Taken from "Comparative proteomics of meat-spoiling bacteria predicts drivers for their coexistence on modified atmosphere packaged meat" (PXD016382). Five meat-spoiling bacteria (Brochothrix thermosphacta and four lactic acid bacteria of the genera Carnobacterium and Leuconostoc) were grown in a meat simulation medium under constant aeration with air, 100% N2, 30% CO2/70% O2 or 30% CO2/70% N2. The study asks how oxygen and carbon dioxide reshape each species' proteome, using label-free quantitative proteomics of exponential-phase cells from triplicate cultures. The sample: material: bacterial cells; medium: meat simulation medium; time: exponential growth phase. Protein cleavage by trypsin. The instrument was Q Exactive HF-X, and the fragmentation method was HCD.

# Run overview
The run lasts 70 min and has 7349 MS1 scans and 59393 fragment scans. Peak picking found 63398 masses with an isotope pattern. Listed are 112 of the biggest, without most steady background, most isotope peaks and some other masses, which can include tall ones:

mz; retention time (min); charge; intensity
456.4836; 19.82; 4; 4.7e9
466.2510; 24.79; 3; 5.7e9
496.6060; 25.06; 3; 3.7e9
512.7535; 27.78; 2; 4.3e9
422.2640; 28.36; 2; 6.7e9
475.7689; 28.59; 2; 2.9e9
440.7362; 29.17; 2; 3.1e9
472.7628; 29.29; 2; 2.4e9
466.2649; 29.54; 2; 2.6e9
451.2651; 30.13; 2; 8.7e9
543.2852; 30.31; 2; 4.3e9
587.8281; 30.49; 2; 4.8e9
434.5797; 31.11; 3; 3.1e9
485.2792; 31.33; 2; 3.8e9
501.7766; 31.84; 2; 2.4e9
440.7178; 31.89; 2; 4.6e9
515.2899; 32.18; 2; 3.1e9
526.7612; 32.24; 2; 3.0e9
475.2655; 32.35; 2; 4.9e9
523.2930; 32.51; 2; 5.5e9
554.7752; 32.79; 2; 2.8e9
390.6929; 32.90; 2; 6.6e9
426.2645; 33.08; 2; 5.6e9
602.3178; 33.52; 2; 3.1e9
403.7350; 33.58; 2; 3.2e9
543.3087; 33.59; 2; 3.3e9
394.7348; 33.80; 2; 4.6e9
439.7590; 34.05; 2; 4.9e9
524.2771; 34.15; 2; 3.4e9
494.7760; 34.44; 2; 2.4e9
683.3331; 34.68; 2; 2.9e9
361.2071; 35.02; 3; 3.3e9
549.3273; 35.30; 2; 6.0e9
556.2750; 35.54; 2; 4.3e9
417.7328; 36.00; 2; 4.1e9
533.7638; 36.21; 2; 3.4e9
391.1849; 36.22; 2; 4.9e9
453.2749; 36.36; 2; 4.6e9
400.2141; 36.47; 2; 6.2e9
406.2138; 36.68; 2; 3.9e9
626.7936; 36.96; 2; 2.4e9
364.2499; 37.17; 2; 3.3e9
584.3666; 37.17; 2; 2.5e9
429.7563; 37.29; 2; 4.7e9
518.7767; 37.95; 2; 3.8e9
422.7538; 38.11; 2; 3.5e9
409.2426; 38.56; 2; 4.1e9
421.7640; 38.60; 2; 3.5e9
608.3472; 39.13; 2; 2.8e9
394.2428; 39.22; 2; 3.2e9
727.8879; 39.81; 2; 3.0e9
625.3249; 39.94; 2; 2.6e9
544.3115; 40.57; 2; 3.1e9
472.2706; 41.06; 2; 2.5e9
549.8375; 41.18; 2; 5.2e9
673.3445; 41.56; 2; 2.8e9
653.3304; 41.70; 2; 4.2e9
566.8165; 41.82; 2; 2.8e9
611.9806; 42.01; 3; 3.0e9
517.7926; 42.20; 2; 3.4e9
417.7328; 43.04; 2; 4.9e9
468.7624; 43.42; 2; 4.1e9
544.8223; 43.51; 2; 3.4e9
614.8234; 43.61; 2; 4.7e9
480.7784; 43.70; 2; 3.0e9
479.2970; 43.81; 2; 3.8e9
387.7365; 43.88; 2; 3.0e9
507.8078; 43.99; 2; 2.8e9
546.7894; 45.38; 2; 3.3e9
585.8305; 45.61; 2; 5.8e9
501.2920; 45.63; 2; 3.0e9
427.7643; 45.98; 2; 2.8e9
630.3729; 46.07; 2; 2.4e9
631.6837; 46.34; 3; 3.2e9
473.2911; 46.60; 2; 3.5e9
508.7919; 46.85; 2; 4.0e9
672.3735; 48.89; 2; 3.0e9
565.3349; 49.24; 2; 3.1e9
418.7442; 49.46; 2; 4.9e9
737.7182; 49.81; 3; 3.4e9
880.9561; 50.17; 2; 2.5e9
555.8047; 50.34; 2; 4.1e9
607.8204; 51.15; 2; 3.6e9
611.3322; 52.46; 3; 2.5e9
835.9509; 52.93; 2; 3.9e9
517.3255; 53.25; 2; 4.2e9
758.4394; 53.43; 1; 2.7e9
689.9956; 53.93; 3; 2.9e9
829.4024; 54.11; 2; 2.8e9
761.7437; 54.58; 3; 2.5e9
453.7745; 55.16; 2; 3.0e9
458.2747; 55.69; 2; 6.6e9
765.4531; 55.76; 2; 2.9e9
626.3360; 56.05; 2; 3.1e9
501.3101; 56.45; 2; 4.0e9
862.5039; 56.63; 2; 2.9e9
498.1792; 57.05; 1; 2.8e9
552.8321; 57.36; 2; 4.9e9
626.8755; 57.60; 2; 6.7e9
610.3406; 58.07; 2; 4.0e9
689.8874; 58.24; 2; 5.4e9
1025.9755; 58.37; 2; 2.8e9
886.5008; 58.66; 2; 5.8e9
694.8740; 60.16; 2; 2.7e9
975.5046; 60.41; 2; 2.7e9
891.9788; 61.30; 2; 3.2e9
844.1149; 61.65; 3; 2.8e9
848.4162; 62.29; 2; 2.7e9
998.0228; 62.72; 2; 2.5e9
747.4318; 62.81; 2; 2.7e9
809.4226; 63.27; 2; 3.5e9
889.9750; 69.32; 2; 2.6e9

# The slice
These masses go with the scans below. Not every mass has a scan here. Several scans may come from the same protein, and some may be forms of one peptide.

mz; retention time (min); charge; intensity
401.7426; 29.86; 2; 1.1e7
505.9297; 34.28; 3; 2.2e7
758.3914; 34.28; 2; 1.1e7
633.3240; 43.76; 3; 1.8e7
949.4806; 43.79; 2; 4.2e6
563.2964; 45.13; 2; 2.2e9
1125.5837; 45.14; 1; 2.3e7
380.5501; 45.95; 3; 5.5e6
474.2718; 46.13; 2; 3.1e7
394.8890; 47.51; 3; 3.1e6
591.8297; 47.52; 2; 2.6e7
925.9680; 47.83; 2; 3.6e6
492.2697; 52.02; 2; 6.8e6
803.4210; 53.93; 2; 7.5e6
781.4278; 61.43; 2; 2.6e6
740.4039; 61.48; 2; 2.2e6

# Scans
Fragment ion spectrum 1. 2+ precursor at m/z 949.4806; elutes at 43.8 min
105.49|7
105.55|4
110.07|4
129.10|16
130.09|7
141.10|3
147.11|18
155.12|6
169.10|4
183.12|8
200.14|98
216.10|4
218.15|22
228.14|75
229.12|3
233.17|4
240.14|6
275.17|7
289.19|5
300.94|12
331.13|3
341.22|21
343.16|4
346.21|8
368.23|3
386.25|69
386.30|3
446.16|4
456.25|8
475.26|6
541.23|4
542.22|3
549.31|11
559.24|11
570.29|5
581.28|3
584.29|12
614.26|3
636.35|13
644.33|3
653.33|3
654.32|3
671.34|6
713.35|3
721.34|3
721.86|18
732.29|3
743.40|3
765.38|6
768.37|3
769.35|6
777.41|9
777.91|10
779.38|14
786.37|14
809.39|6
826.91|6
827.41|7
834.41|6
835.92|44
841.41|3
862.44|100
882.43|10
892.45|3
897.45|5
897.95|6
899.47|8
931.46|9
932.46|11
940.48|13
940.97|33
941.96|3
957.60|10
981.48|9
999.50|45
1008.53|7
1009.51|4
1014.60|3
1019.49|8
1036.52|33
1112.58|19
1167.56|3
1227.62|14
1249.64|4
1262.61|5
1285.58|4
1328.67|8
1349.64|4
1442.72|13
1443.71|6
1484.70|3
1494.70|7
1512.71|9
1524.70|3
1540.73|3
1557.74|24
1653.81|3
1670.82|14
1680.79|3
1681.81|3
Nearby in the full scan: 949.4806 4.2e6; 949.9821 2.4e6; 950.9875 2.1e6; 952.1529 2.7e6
Identified fragments: 862.44 (y8), 200.14 (a2), 228.14 (b2), 386.25 (y4), 999.50 (y9), 835.92 (y15^2), 1036.52 (b9), 940.97 (prec-17^2), 1557.74 (y14), 218.15 (y2), 341.22 (b3), 1112.58 (y10), 721.86 (y13^2), 147.11 (y1), 129.10 (y1-18), 1227.62 (y11), 779.38 (y14^2), 1670.82 (y15), 786.37 (b7), 1442.72 (y13), 636.35 (y6), 940.48 (prec-18^2), 549.31 (y5), 882.43 (b8-17), 1512.71 (b13), 981.48 (y9-18), 1328.67 (y12), 1019.49 (b9-17), 456.25 (b4), 899.47 (b8), 1008.53 (a9), 130.09 (y1-17), 827.41 (y15-17^2), 1494.70 (b13-18), 240.14 (internal PAA), 826.91 (y15-18^2), 765.38 (y7), 671.34 (b6), 769.35 (b7-17), 289.19 (y3), 570.29 (b5), 1262.61 (b11), 1349.64 (b12), 169.10 (internal PA), 343.16 (internal LDN), 216.10 (internal NT), 446.16 (internal DNTD), 110.07 (imm(H)), 331.13 (internal DNT), 1540.73 (y14-17), 892.45 (y16^2), 141.10 (internal PA-28), 713.35 (y13-17^2), 768.37 (b7-18), 368.23 (y4-18), 1653.81 (y15-17), 654.32 (b6-17), 229.12 (internal LD), 653.33 (b6-18)
ID: NILDNTDIHPESYPAAK
Confidence: 0.99
Other contenders: none found
Protein: RNA-binding transcriptional accessory protein (C122C_1208, A0A9Q3SXN7)

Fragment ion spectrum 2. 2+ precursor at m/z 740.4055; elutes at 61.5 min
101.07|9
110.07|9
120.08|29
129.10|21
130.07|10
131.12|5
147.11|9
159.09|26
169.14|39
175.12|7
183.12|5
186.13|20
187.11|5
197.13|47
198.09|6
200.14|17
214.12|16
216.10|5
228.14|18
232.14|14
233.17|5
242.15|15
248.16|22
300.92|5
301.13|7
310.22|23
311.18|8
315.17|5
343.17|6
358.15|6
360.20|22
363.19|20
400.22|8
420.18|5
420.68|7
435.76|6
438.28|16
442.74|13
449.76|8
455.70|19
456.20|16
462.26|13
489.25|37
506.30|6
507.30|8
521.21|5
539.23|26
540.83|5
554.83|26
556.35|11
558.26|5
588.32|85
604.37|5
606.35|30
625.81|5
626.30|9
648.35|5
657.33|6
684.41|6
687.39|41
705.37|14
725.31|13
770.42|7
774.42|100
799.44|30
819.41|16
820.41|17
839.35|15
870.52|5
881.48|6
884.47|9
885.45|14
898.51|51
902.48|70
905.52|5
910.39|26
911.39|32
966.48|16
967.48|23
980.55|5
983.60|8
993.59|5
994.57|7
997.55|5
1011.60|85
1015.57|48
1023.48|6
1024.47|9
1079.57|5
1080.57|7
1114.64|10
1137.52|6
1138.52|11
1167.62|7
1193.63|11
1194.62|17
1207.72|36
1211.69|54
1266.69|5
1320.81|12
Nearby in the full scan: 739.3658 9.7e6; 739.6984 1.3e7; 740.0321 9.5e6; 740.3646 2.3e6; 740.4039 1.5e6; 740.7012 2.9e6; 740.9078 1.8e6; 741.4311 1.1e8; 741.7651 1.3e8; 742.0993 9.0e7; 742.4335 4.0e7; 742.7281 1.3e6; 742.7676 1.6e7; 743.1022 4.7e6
Identified fragments: 120.08 (imm(F)), 129.10 (y1-18), 186.13 (a2), 214.12 (b2), 147.11 (y1), 1167.62 (y11), 1266.69 (y12), 905.52 (y9), 558.26 (b5-17)
ID: NVVDFGAFVDLGVK
Confidence: 0.90
Other contenders: none found
Protein: RNA-binding transcriptional accessory protein (C122C_1208, A0A9Q3SXN7)
Probable second peptide in the scan: HGQSEWNALNLFNGWVDTK, 3+, precursor 739.37. Ions: 248.16 (y2), 363.19 (y3), 462.26 (y4), 539.23 (b5), 648.35 (y5), 705.37 (y6), 725.31 (b6), 819.41 (y7), 839.35 (b7), 910.39 (b8), 966.48 (y8), 1023.48 (b9), 1079.57 (y9), 1137.52 (b10)

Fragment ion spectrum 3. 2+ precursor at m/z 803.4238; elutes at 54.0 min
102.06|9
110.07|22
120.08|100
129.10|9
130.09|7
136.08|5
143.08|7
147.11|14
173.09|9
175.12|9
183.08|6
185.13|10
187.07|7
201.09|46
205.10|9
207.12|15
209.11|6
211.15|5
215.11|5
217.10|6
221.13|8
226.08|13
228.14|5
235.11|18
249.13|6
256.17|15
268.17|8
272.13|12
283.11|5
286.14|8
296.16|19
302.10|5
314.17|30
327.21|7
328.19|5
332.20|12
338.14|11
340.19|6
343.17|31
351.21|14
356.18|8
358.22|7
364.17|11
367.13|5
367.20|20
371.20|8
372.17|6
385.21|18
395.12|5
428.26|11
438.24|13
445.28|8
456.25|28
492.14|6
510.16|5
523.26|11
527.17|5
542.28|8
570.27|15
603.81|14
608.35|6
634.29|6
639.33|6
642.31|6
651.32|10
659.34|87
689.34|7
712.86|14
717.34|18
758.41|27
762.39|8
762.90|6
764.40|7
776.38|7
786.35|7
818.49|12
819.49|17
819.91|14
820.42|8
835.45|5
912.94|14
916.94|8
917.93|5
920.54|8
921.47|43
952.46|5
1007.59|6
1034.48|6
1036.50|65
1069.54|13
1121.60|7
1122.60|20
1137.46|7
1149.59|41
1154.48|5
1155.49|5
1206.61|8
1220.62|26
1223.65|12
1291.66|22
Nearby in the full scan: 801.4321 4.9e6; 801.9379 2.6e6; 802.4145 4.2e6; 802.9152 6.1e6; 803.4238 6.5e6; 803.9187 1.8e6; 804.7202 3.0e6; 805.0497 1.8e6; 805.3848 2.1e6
Identified fragments: 659.34 (y6), 1036.50 (y9), 201.09 (b2), 921.47 (y8), 1149.59 (y10), 314.17 (b3), 456.25 (b5), 758.41 (y7), 1220.62 (y11), 1291.66 (y12), 367.20 (b4-18), 296.16 (b3-18), 385.21 (b4), 256.17 (internal AIA), 438.24 (b5-18), 428.26 (a5), 102.06 (a1), 175.12 (y1), 173.09 (a2), 371.20 (y7-17^2), 327.21 (internal AIAA), 183.08 (b2-18), 642.31 (y6-17), 136.08 (imm(Y))
ID: EAIAALDYVPNAMAR picked at isotope +1
Confidence: 0.99
Other contenders: none found
Protein: LacI family DNA-binding transcriptional regulator (C122C_1314, A0A9Q3XST2)

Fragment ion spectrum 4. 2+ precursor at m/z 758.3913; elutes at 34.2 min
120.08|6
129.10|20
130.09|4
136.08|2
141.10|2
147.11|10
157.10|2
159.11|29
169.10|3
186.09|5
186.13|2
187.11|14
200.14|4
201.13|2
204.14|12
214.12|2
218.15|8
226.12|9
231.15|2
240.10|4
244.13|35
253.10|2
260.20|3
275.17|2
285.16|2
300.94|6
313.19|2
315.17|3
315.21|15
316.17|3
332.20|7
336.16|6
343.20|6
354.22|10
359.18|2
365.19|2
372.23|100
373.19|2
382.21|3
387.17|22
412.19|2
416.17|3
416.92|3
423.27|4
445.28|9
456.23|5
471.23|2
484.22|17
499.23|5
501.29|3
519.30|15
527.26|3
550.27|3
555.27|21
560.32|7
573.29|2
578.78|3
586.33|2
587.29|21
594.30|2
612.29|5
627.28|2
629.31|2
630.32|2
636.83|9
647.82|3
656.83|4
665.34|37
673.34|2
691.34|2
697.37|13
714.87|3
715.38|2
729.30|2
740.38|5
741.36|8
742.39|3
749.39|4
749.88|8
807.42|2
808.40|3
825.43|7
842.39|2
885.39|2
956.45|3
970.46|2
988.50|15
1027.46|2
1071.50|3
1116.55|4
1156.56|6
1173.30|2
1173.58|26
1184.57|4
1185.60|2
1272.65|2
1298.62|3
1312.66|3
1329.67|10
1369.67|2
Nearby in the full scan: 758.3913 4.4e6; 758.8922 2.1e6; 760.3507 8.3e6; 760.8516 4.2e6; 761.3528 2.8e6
Identified fragments: 665.34 (y12^2), 244.13 (b3), 159.11 (a2), 1173.58 (y10), 587.29 (y10^2), 129.10 (y1-18), 988.50 (y8), 315.21 (a4), 187.11 (b2), 697.37 (y6), 147.11 (y1), 1329.67 (y12), 636.83 (y11^2), 226.12 (b3-18), 445.28 (y4), 749.88 (prec-17^2), 218.15 (y2), 560.32 (y5), 332.20 (y3), 825.43 (y7), 1156.56 (y10-17), 343.20 (b4), 186.09 (internal GQ), 749.39 (prec-18^2), 656.83 (y12-17^2), 200.14 (y2-18), 130.09 (y1-17), 1116.55 (y9), 1184.57 (b11), 169.10 (b2-18), 808.40 (y7-17), 382.21 (b5-18), 1071.50 (b10), 714.87 (y13^2), 1298.62 (b12), 550.27 (y9-17^2), 578.78 (y10-17^2), 315.17 (y3-17), 1312.66 (y12-17), 136.08 (imm(Y)), 1369.67 (b13), 691.34 (b7), 673.34 (b7-18), 157.10 (internal VG), 807.42 (y7-18), 1272.65 (y11), 214.12 (internal GVG), 253.10 (internal HD), 313.19 (internal VGVG), 201.13 (y2-17), 285.16 (internal VGQ)
ID: SVGVGQYQHDLNAK
Confidence: 0.99
Other contenders: none found
Protein: RNA-binding transcriptional accessory protein (C122C_1208, A0A9Q3SXN7)

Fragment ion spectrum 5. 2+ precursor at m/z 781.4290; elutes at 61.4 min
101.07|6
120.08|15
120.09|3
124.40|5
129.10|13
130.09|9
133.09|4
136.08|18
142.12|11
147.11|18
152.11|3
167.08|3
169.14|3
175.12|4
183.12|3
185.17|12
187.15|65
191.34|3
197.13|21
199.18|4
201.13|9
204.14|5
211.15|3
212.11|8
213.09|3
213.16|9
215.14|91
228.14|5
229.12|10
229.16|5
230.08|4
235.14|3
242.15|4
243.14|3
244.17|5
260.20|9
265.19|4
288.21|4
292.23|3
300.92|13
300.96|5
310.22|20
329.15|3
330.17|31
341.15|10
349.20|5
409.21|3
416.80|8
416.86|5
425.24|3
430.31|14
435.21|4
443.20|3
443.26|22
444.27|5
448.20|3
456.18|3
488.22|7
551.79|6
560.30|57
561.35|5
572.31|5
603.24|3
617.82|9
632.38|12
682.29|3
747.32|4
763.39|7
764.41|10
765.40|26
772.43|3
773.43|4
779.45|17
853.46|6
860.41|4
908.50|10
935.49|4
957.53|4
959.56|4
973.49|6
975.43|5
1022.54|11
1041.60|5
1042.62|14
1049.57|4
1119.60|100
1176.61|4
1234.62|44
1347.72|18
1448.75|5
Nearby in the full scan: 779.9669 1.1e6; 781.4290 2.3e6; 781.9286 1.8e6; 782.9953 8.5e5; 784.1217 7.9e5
Identified fragments: 1119.60 (y10), 215.14 (b2), 187.15 (a2), 560.30 (y10^2), 1234.62 (y11), 330.17 (internal TID), 443.26 (b4), 197.13 (b2-18), 310.22 (b3-18), 147.11 (y1), 1347.72 (y12), 779.45 (y7), 120.08 (imm(F)), 430.31 (y4), 129.10 (y1-18), 632.38 (y6), 1022.54 (y9), 341.15 (internal PNE), 908.50 (y8), 229.12 (internal ID), 617.82 (y11^2), 130.09 (y1-17), 201.13 (internal ID-28), 260.20 (y2), 212.11 (internal PN), 551.79 (y10-17^2), 561.35 (y5), 1448.75 (y13), 213.09 (internal DP), 425.24 (b4-18), 772.43 (prec-18^2), 456.18 (internal DPNE)
ID: ITIDPNEFAMGLIK
Confidence: 0.99
Other contenders: none found
Protein: Uncharacterized protein (C122C_1315, A0A9Q3XSZ5)

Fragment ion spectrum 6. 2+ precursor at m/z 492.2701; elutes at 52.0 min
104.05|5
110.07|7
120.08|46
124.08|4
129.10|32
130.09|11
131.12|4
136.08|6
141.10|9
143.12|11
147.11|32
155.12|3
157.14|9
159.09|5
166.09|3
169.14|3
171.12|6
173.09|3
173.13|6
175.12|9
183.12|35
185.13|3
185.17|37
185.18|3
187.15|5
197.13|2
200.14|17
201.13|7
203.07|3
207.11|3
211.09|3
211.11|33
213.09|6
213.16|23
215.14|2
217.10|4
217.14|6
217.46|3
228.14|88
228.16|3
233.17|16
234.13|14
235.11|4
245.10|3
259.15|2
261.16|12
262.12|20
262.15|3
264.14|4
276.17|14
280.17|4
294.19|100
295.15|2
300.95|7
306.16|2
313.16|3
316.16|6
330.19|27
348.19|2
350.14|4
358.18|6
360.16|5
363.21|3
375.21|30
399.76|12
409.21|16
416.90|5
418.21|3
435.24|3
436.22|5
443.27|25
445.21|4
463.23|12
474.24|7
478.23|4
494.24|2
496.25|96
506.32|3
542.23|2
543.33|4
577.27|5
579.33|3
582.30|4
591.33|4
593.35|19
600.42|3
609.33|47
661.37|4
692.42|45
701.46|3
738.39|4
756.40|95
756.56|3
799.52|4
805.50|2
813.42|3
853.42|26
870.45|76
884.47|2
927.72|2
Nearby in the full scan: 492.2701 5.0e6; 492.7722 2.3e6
Identified fragments: 294.19 (y2), 496.25 (y4), 756.40 (y6), 228.14 (b2), 870.45 (y7), 609.33 (y5), 120.08 (imm(F)), 183.12 (internal IS-18), 211.11 (b2-17), 147.11 (y1), 129.10 (y1-18), 375.21 (b3), 853.42 (y7-17), 262.12 (internal NF), 200.14 (a2), 409.21 (y3), 233.17 (internal FI-28), 276.17 (y2-18), 234.13 (internal NF-28), 463.23 (internal FISD), 261.16 (internal FI), 130.09 (y1-17), 201.13 (internal IS), 358.18 (b3-17), 316.16 (internal ISD), 173.13 (internal IS-28), 478.23 (y4-18), 738.39 (y6-18), 350.14 (internal SDF), 591.33 (y5-18), 203.07 (internal SD)
ID: INFISDFK
Confidence: 0.99
Other contenders: none found
Protein: LacI family DNA-binding transcriptional regulator (C122C_1314, A0A9Q3XST2)

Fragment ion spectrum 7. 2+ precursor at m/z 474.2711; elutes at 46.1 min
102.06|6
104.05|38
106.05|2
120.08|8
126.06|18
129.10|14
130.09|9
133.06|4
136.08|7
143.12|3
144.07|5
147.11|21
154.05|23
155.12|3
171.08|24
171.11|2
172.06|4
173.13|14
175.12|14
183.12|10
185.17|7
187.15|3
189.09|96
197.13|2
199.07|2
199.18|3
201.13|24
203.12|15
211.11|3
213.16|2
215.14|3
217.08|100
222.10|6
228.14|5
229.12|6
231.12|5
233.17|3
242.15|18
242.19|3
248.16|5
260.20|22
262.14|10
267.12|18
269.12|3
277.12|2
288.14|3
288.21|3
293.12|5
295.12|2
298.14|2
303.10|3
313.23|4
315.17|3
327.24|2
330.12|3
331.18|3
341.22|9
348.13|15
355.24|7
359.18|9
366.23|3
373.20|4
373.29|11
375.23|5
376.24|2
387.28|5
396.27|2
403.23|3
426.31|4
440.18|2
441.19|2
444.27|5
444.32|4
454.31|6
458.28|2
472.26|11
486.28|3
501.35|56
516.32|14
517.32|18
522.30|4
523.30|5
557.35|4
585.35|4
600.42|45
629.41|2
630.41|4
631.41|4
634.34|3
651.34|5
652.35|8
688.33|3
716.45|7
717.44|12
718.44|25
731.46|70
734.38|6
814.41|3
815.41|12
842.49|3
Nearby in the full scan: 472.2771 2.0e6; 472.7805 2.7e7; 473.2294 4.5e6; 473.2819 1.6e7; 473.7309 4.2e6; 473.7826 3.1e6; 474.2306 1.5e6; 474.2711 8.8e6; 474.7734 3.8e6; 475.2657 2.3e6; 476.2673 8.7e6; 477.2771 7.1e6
Identified fragments: 217.08 (b2), 189.09 (a2), 731.46 (y7), 501.35 (y5), 600.42 (y6), 104.05 (imm(M)), 260.20 (y2), 147.11 (y1), 242.15 (internal GAL), 348.13 (b3), 203.12 (internal MV-28), 129.10 (y1-18), 373.29 (y3), 130.09 (y1-17), 359.18 (internal MVGA), 341.22 (internal VGAL), 355.24 (internal GALL), 102.06 (imm(E)), 228.14 (internal VGA), 231.12 (internal MV), 444.32 (y4), 426.31 (y4-18), 242.19 (y2-18), 366.23 (y7^2), 330.12 (b3-18), 288.14 (internal MVG), 842.49 (y8-18), 199.07 (b2-18)
ID: SEMVGALLK
Confidence: 0.99
Other contenders: none found
Protein: RNA-binding transcriptional accessory protein (C122C_1208, A0A9Q3SXN7)
Probable second peptide in the scan: MYEFLDK, 2+, precursor 473.23. Ions: 262.14 (y2), 295.12 (b2), 375.23 (y3), 522.30 (y4), 651.34 (y5), 814.41 (y6)

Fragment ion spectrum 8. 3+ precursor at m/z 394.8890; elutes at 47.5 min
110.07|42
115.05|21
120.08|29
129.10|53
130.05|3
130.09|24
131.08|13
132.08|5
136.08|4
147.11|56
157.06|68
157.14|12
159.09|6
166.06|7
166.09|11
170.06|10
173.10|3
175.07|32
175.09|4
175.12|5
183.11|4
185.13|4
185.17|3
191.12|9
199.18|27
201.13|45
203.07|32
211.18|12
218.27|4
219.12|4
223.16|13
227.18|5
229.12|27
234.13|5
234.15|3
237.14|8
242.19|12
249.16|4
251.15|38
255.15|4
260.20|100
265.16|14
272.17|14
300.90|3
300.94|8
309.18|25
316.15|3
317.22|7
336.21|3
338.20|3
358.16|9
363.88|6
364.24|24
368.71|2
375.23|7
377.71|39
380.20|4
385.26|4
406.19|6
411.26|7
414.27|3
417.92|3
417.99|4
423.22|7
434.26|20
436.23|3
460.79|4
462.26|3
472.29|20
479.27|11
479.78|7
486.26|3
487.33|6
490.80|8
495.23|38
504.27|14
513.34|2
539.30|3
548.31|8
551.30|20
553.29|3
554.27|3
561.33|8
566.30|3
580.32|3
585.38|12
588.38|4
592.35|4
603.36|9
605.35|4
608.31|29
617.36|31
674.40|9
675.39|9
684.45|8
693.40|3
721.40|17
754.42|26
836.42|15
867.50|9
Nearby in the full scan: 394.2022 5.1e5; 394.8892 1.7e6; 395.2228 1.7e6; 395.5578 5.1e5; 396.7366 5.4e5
Identified fragments: 260.20 (y2), 147.11 (y1), 129.10 (y1-18), 110.07 (imm(H)), 377.71 (y6^2), 495.23 (internal HIED), 203.07 (b2), 175.07 (a2), 617.36 (y5), 754.42 (y6), 309.18 (y5^2), 364.24 (internal ILH), 130.09 (y1-17), 434.26 (y7^2), 242.19 (y2-18), 479.27 (internal DILH), 867.50 (y7), 358.16 (internal IED), 490.80 (y8^2), 548.31 (y9^2), 375.23 (y3), 380.20 (internal HIE), 566.30 (b5), 486.26 (y4-18), 316.15 (b3), 539.30 (y9-18^2), 368.71 (y6-18^2)
ID: SDILHIEDLK
Confidence: 0.99
Other contenders: none found
Protein: RNA-binding transcriptional accessory protein (C122C_1208, A0A9Q3SXN7)

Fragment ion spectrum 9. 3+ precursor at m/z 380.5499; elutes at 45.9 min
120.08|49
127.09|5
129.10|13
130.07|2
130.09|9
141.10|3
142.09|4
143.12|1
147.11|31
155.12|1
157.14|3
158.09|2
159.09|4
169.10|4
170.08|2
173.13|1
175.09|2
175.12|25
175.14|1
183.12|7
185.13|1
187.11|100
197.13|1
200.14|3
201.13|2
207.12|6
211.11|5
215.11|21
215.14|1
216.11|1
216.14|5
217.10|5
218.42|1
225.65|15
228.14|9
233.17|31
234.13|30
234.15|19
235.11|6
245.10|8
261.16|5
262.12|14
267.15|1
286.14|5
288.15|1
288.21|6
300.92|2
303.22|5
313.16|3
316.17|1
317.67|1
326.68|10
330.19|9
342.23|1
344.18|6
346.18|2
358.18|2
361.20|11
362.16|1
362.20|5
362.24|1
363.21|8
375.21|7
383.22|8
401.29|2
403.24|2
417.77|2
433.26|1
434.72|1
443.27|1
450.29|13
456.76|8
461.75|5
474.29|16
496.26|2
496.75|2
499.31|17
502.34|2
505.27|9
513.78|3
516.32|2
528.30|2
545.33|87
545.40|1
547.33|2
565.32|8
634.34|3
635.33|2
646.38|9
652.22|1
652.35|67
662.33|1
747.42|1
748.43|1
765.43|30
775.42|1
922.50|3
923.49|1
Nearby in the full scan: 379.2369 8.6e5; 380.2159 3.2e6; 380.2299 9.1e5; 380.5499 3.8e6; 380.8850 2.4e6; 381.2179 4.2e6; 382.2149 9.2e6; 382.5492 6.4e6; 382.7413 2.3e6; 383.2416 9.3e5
Compared with scan 6, this peptide measures about 156.10 Da heavier. The peaks in common include that scan's b2 and b3. Moved by the same mass: scan 6's y1 to 303.22 (y2 here), y2 to 450.29 (y3 here), y3 to 565.32 (y4 here), y4 to 652.35 (y5 here), y5 to 765.43 (y6 here).
Identified fragments: 652.35 (y5), 120.08 (imm(F)), 765.43 (y6), 175.12 (y1), 225.65 (y3^2), 450.29 (y3), 326.68 (y5^2), 228.14 (b2), 505.27 (y8-17^2), 383.22 (y6^2), 456.76 (y7^2), 565.32 (y4), 375.21 (b3), 303.22 (y2), 211.11 (b2-17), 513.78 (y8^2), 200.14 (a2), 634.34 (y5-18), 635.33 (y5-17), 158.09 (y1-17), 358.18 (b3-17), 747.42 (y6-18), 433.26 (y3-17), 317.67 (y5-18^2)
ID: INFISDFKR
Confidence: 0.99
Other contenders: none found
Protein: LacI family DNA-binding transcriptional regulator (C122C_1314, A0A9Q3XST2)

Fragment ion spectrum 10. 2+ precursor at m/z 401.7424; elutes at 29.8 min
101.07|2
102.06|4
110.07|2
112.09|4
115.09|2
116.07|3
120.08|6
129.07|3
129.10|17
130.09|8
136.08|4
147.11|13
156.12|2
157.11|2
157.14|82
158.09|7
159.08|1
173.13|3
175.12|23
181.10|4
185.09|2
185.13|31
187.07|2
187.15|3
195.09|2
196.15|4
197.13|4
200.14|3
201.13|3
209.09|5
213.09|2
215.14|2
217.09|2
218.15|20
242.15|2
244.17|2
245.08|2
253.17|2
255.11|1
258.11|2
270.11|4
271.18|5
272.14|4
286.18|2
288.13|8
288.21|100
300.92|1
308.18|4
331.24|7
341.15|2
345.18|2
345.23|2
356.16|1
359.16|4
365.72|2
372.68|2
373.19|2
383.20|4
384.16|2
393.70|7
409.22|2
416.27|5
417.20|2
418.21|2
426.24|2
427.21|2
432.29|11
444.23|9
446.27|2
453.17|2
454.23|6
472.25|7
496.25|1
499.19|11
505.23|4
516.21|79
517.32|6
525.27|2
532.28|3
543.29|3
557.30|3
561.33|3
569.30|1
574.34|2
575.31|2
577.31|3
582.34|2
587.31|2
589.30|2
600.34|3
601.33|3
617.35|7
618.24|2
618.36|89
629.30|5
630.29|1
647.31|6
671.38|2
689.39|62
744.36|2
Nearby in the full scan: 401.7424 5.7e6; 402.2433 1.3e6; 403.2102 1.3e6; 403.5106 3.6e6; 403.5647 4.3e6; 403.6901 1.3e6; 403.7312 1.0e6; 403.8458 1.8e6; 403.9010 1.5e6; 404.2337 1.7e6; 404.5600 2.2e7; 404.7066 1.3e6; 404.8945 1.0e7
Identified fragments: 618.36 (y6), 157.14 (a2), 689.39 (y7), 185.13 (b2), 218.15 (y2), 129.10 (y1-18), 147.11 (y1), 432.29 (y4), 130.09 (y1-17), 331.24 (y3), 472.25 (b5), 454.23 (b5-18), 197.13 (internal TL-18), 102.06 (imm(E)), 359.16 (internal AGET), 561.33 (y5), 200.14 (y2-18), 201.13 (y2-17), 129.07 (internal AG), 600.34 (y6-18), 187.15 (internal TL-28), 242.15 (b3), 187.07 (internal GE), 215.14 (internal TL), 258.11 (internal AGE), 101.07 (internal AG-28), 286.18 (internal TLA), 671.38 (y7-18), 159.08 (internal GE-28)
ID: LAGETLAK
Confidence: 0.99
Other contenders: none found
Protein: LacI family DNA-binding transcriptional regulator (C122C_1314, A0A9Q3XST2)

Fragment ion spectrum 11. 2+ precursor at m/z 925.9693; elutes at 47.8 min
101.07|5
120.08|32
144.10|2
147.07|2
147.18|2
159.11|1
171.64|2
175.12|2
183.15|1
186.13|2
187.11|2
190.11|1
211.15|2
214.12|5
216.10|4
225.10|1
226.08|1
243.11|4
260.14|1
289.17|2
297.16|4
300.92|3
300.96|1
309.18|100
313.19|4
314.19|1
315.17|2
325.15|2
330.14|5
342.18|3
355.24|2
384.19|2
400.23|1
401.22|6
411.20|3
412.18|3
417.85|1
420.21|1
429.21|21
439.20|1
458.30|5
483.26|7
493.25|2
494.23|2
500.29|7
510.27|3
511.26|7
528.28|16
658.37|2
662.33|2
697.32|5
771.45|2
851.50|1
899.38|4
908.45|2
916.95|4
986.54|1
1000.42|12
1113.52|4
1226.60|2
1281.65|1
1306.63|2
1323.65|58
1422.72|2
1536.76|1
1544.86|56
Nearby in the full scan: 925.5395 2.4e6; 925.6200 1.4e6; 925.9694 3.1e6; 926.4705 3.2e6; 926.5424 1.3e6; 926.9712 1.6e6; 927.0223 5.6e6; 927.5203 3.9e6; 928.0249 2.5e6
Identified fragments: 1323.65 (y12), 429.21 (b4), 528.28 (b5), 1000.42 (y9), 511.26 (b5-17), 500.29 (a5), 401.22 (a4), 330.14 (internal SQN), 697.32 (y6), 101.07 (imm(Q)), 297.16 (b3-18), 1113.52 (y10), 899.38 (y8), 342.18 (internal QNV), 411.20 (b4-18), 510.27 (b5-18), 412.18 (b4-17), 315.17 (b3), 662.33 (y12^2), 289.17 (y3), 1226.60 (y11), 187.11 (b2), 1422.72 (y13), 1306.63 (y12-17), 175.12 (y1), 851.50 (b8), 420.21 (y4), 1536.76 (y14), 159.11 (a2)
ID: VSQNVPLITSDNYMGGR
Confidence: 0.99
Other contenders: none found
Protein: LacI family DNA-binding transcriptional regulator (C122C_1314, A0A9Q3XST2)

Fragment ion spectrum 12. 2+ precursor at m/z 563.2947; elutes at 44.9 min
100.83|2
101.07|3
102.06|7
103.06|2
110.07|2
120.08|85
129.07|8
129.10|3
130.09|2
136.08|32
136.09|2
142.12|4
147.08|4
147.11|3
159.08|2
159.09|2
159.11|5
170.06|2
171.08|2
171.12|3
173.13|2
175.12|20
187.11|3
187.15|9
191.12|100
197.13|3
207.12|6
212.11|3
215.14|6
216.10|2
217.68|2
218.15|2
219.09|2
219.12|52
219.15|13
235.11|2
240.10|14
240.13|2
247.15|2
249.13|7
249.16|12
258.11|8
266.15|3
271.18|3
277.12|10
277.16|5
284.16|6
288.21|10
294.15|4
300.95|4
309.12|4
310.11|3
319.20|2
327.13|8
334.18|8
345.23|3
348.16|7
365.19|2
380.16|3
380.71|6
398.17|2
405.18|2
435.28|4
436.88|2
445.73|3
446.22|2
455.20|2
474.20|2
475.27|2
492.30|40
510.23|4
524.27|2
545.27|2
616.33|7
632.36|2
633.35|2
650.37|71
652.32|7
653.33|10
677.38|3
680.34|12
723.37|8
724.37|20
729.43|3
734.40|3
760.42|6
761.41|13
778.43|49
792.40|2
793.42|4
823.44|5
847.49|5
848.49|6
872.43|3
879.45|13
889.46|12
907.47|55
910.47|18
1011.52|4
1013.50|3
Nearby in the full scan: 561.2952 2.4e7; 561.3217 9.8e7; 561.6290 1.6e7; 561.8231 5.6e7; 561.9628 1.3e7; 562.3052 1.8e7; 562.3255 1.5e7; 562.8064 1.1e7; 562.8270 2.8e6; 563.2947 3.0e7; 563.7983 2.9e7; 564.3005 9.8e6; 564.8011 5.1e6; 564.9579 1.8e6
Identified fragments: 191.12 (a2), 120.08 (imm(F)), 650.37 (y6), 907.47 (y8), 219.12 (b2), 778.43 (y7), 492.30 (y4), 175.12 (y1), 240.10 (internal EQ-18), 761.41 (y7-17), 889.46 (y8-18), 277.12 (internal FE), 288.21 (y2), 129.07 (internal AG), 258.11 (internal EQ), 102.06 (imm(E)), 348.16 (b3), 249.13 (internal FE-28), 760.42 (y7-18), 380.71 (y7-18^2), 435.28 (y3), 271.18 (y2-17), 101.07 (imm(Q)), 445.73 (y8-17^2), 216.10 (internal QS), 475.27 (y4-17), 632.36 (y6-18), 633.35 (y6-17), 159.08 (internal SA)
ID: AFEQSAGFLR
Confidence: 0.99
Other contenders: none found
Protein: RNA-binding transcriptional accessory protein (C122C_1208, A0A9Q3SXN7)
Probable second peptide in the scan: LGYIGLTDM(+15.99)K, 2+, precursor 563.80. Ions: 147.11 (y1), 171.12 (b2), 294.15 (y2), 334.18 (b3), 510.23 (y4), 680.34 (y6), 793.42 (y7)

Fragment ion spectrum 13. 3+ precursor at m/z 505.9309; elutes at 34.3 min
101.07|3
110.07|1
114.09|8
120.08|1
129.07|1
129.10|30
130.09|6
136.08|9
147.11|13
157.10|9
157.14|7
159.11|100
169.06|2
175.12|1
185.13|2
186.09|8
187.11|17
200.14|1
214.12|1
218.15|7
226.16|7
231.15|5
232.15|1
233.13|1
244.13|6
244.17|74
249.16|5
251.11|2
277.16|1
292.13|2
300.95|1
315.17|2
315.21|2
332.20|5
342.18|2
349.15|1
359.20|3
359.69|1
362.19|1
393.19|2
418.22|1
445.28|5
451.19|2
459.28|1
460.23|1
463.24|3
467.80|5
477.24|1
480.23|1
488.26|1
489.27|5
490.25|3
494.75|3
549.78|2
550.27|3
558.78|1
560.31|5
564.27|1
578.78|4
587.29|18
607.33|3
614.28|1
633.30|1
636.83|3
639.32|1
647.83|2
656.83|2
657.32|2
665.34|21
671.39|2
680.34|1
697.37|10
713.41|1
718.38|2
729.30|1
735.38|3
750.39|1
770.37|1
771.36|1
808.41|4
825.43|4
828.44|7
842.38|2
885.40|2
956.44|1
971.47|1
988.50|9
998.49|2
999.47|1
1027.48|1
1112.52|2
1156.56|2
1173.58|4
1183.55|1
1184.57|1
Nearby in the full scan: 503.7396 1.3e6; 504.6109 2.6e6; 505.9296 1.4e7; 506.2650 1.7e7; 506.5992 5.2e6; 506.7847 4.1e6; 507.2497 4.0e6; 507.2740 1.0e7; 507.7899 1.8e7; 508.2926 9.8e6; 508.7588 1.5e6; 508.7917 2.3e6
Same neutral mass as scan 4, at another charge and at about the same time. Shared peaks include scan 4's y5, y6, y7, y8, y10, y10^2, y11^2 and y12^2.
Identified fragments: 159.11 (a2), 129.10 (y1-18), 665.34 (y12^2), 587.29 (y10^2), 187.11 (b2), 147.11 (y1), 697.37 (y6), 136.08 (imm(Y)), 157.10 (internal VG), 988.50 (y8), 186.09 (internal GQ), 218.15 (y2), 130.09 (y1-17), 244.13 (b3), 445.28 (y4), 560.31 (y5), 332.20 (y3), 825.43 (y7), 1173.58 (y10), 578.78 (y10-17^2), 808.41 (y7-17), 494.75 (y8^2), 636.83 (y11^2), 101.07 (imm(Q)), 550.27 (y9-17^2), 342.18 (internal GVGQ), 656.83 (y12-17^2), 315.17 (y3-17), 292.13 (internal QY), 549.78 (y9-18^2), 1156.56 (y10-17), 971.47 (y8-17), 214.12 (internal GVG), 1184.57 (b11), 110.07 (imm(H)), 349.15 (internal GQY), 558.78 (y9^2), 200.14 (y2-18), 680.34 (y6-17)
ID: SVGVGQYQHDLNAK
Confidence: 0.99
Other contenders: none found
Protein: RNA-binding transcriptional accessory protein (C122C_1208, A0A9Q3SXN7)

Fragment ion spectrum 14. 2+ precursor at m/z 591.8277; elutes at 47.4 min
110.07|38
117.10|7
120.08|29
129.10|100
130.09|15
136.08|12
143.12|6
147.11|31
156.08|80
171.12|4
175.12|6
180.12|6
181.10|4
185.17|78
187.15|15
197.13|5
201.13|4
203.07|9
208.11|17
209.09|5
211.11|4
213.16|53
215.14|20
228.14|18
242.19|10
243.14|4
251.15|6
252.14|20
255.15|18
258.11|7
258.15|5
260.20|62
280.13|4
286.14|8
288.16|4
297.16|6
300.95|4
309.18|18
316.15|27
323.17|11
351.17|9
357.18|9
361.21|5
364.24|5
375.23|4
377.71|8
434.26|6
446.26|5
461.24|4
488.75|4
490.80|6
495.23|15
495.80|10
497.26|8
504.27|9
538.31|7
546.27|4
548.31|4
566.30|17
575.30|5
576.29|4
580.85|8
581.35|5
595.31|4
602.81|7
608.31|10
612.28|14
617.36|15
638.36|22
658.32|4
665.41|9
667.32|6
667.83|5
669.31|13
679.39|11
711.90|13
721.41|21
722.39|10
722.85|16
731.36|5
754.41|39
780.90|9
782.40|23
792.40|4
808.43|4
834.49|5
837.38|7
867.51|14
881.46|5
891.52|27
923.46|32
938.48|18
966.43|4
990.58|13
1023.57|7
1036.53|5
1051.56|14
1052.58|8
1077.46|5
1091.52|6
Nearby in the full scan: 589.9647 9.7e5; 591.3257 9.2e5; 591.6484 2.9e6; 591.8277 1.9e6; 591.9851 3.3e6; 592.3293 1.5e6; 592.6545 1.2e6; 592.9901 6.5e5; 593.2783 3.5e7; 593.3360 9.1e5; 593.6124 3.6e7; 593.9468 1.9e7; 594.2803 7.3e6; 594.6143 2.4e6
Same neutral mass as scan 8, in a different charge state and at about the same time. The peaks in common include scan 8's y5, y5^2, y6, y6^2, y7, y7^2, y8^2 and y9^2.
Identified fragments: 129.10 (y1-18), 260.20 (y2), 754.41 (y6), 110.07 (imm(H)), 923.46 (b8), 147.11 (y1), 316.15 (b3), 309.18 (y5^2), 566.30 (b5), 617.36 (y5), 495.23 (internal HIED), 130.09 (y1-17), 867.51 (y7), 679.39 (b6), 242.19 (y2-18), 203.07 (b2), 504.27 (y4), 377.71 (y6^2), 538.31 (a5), 434.26 (y7^2), 490.80 (y8^2), 364.24 (internal ILH), 1036.53 (b9), 808.43 (b7), 375.23 (y3), 288.16 (a3), 548.31 (y9^2)
ID: SDILHIEDLK
Confidence: 0.99
Other contenders: none found
Protein: RNA-binding transcriptional accessory protein (C122C_1208, A0A9Q3SXN7)

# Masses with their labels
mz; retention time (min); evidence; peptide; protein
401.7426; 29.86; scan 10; LAGETLAK; LacI family DNA-binding transcriptional regulator (A0A9Q3XST2)
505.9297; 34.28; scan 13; SVGVGQYQHDLNAK; RNA-binding transcriptional accessory protein (A0A9Q3SXN7)
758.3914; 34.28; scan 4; SVGVGQYQHDLNAK; RNA-binding transcriptional accessory protein (A0A9Q3SXN7)
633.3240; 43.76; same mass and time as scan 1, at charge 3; NILDNTDIHPESYPAAK; RNA-binding transcriptional accessory protein (A0A9Q3SXN7)
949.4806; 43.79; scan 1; NILDNTDIHPESYPAAK; RNA-binding transcriptional accessory protein (A0A9Q3SXN7)
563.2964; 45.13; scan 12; AFEQSAGFLR; RNA-binding transcriptional accessory protein (A0A9Q3SXN7)
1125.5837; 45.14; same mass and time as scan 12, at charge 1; AFEQSAGFLR; RNA-binding transcriptional accessory protein (A0A9Q3SXN7)
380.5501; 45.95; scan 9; INFISDFKR; LacI family DNA-binding transcriptional regulator (A0A9Q3XST2)
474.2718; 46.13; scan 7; SEMVGALLK; RNA-binding transcriptional accessory protein (A0A9Q3SXN7)
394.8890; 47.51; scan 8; SDILHIEDLK; RNA-binding transcriptional accessory protein (A0A9Q3SXN7)
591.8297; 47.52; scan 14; SDILHIEDLK; RNA-binding transcriptional accessory protein (A0A9Q3SXN7)
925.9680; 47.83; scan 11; VSQNVPLITSDNYMGGR; LacI family DNA-binding transcriptional regulator (A0A9Q3XST2)
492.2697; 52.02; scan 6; INFISDFK; LacI family DNA-binding transcriptional regulator (A0A9Q3XST2)
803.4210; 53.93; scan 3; EAIAALDYVPNAMAR picked at isotope +1; LacI family DNA-binding transcriptional regulator (A0A9Q3XST2)
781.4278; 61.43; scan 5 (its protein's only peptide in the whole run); ITIDPNEFAMGLIK; Uncharacterized protein (A0A9Q3XSZ5) (rests on one peptide)
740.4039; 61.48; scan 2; NVVDFGAFVDLGVK; RNA-binding transcriptional accessory protein (A0A9Q3SXN7)

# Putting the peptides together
- Scans 1, 2, 4, 7, 8, 12, 13 and 14: 6 peptides of RNA-binding transcriptional accessory protein (C122C_1208, A0A9Q3SXN7). These scans cover residues 465-478, 547-556, 562-578, 635-653 and 664-677 of its 731 residues.
- Scans 3, 6, 9, 10 and 11: 5 peptides of LacI family DNA-binding transcriptional regulator (C122C_1314, A0A9Q3XST2). These scans cover residues 34-48, 140-164 and 209-217 of its 325 residues.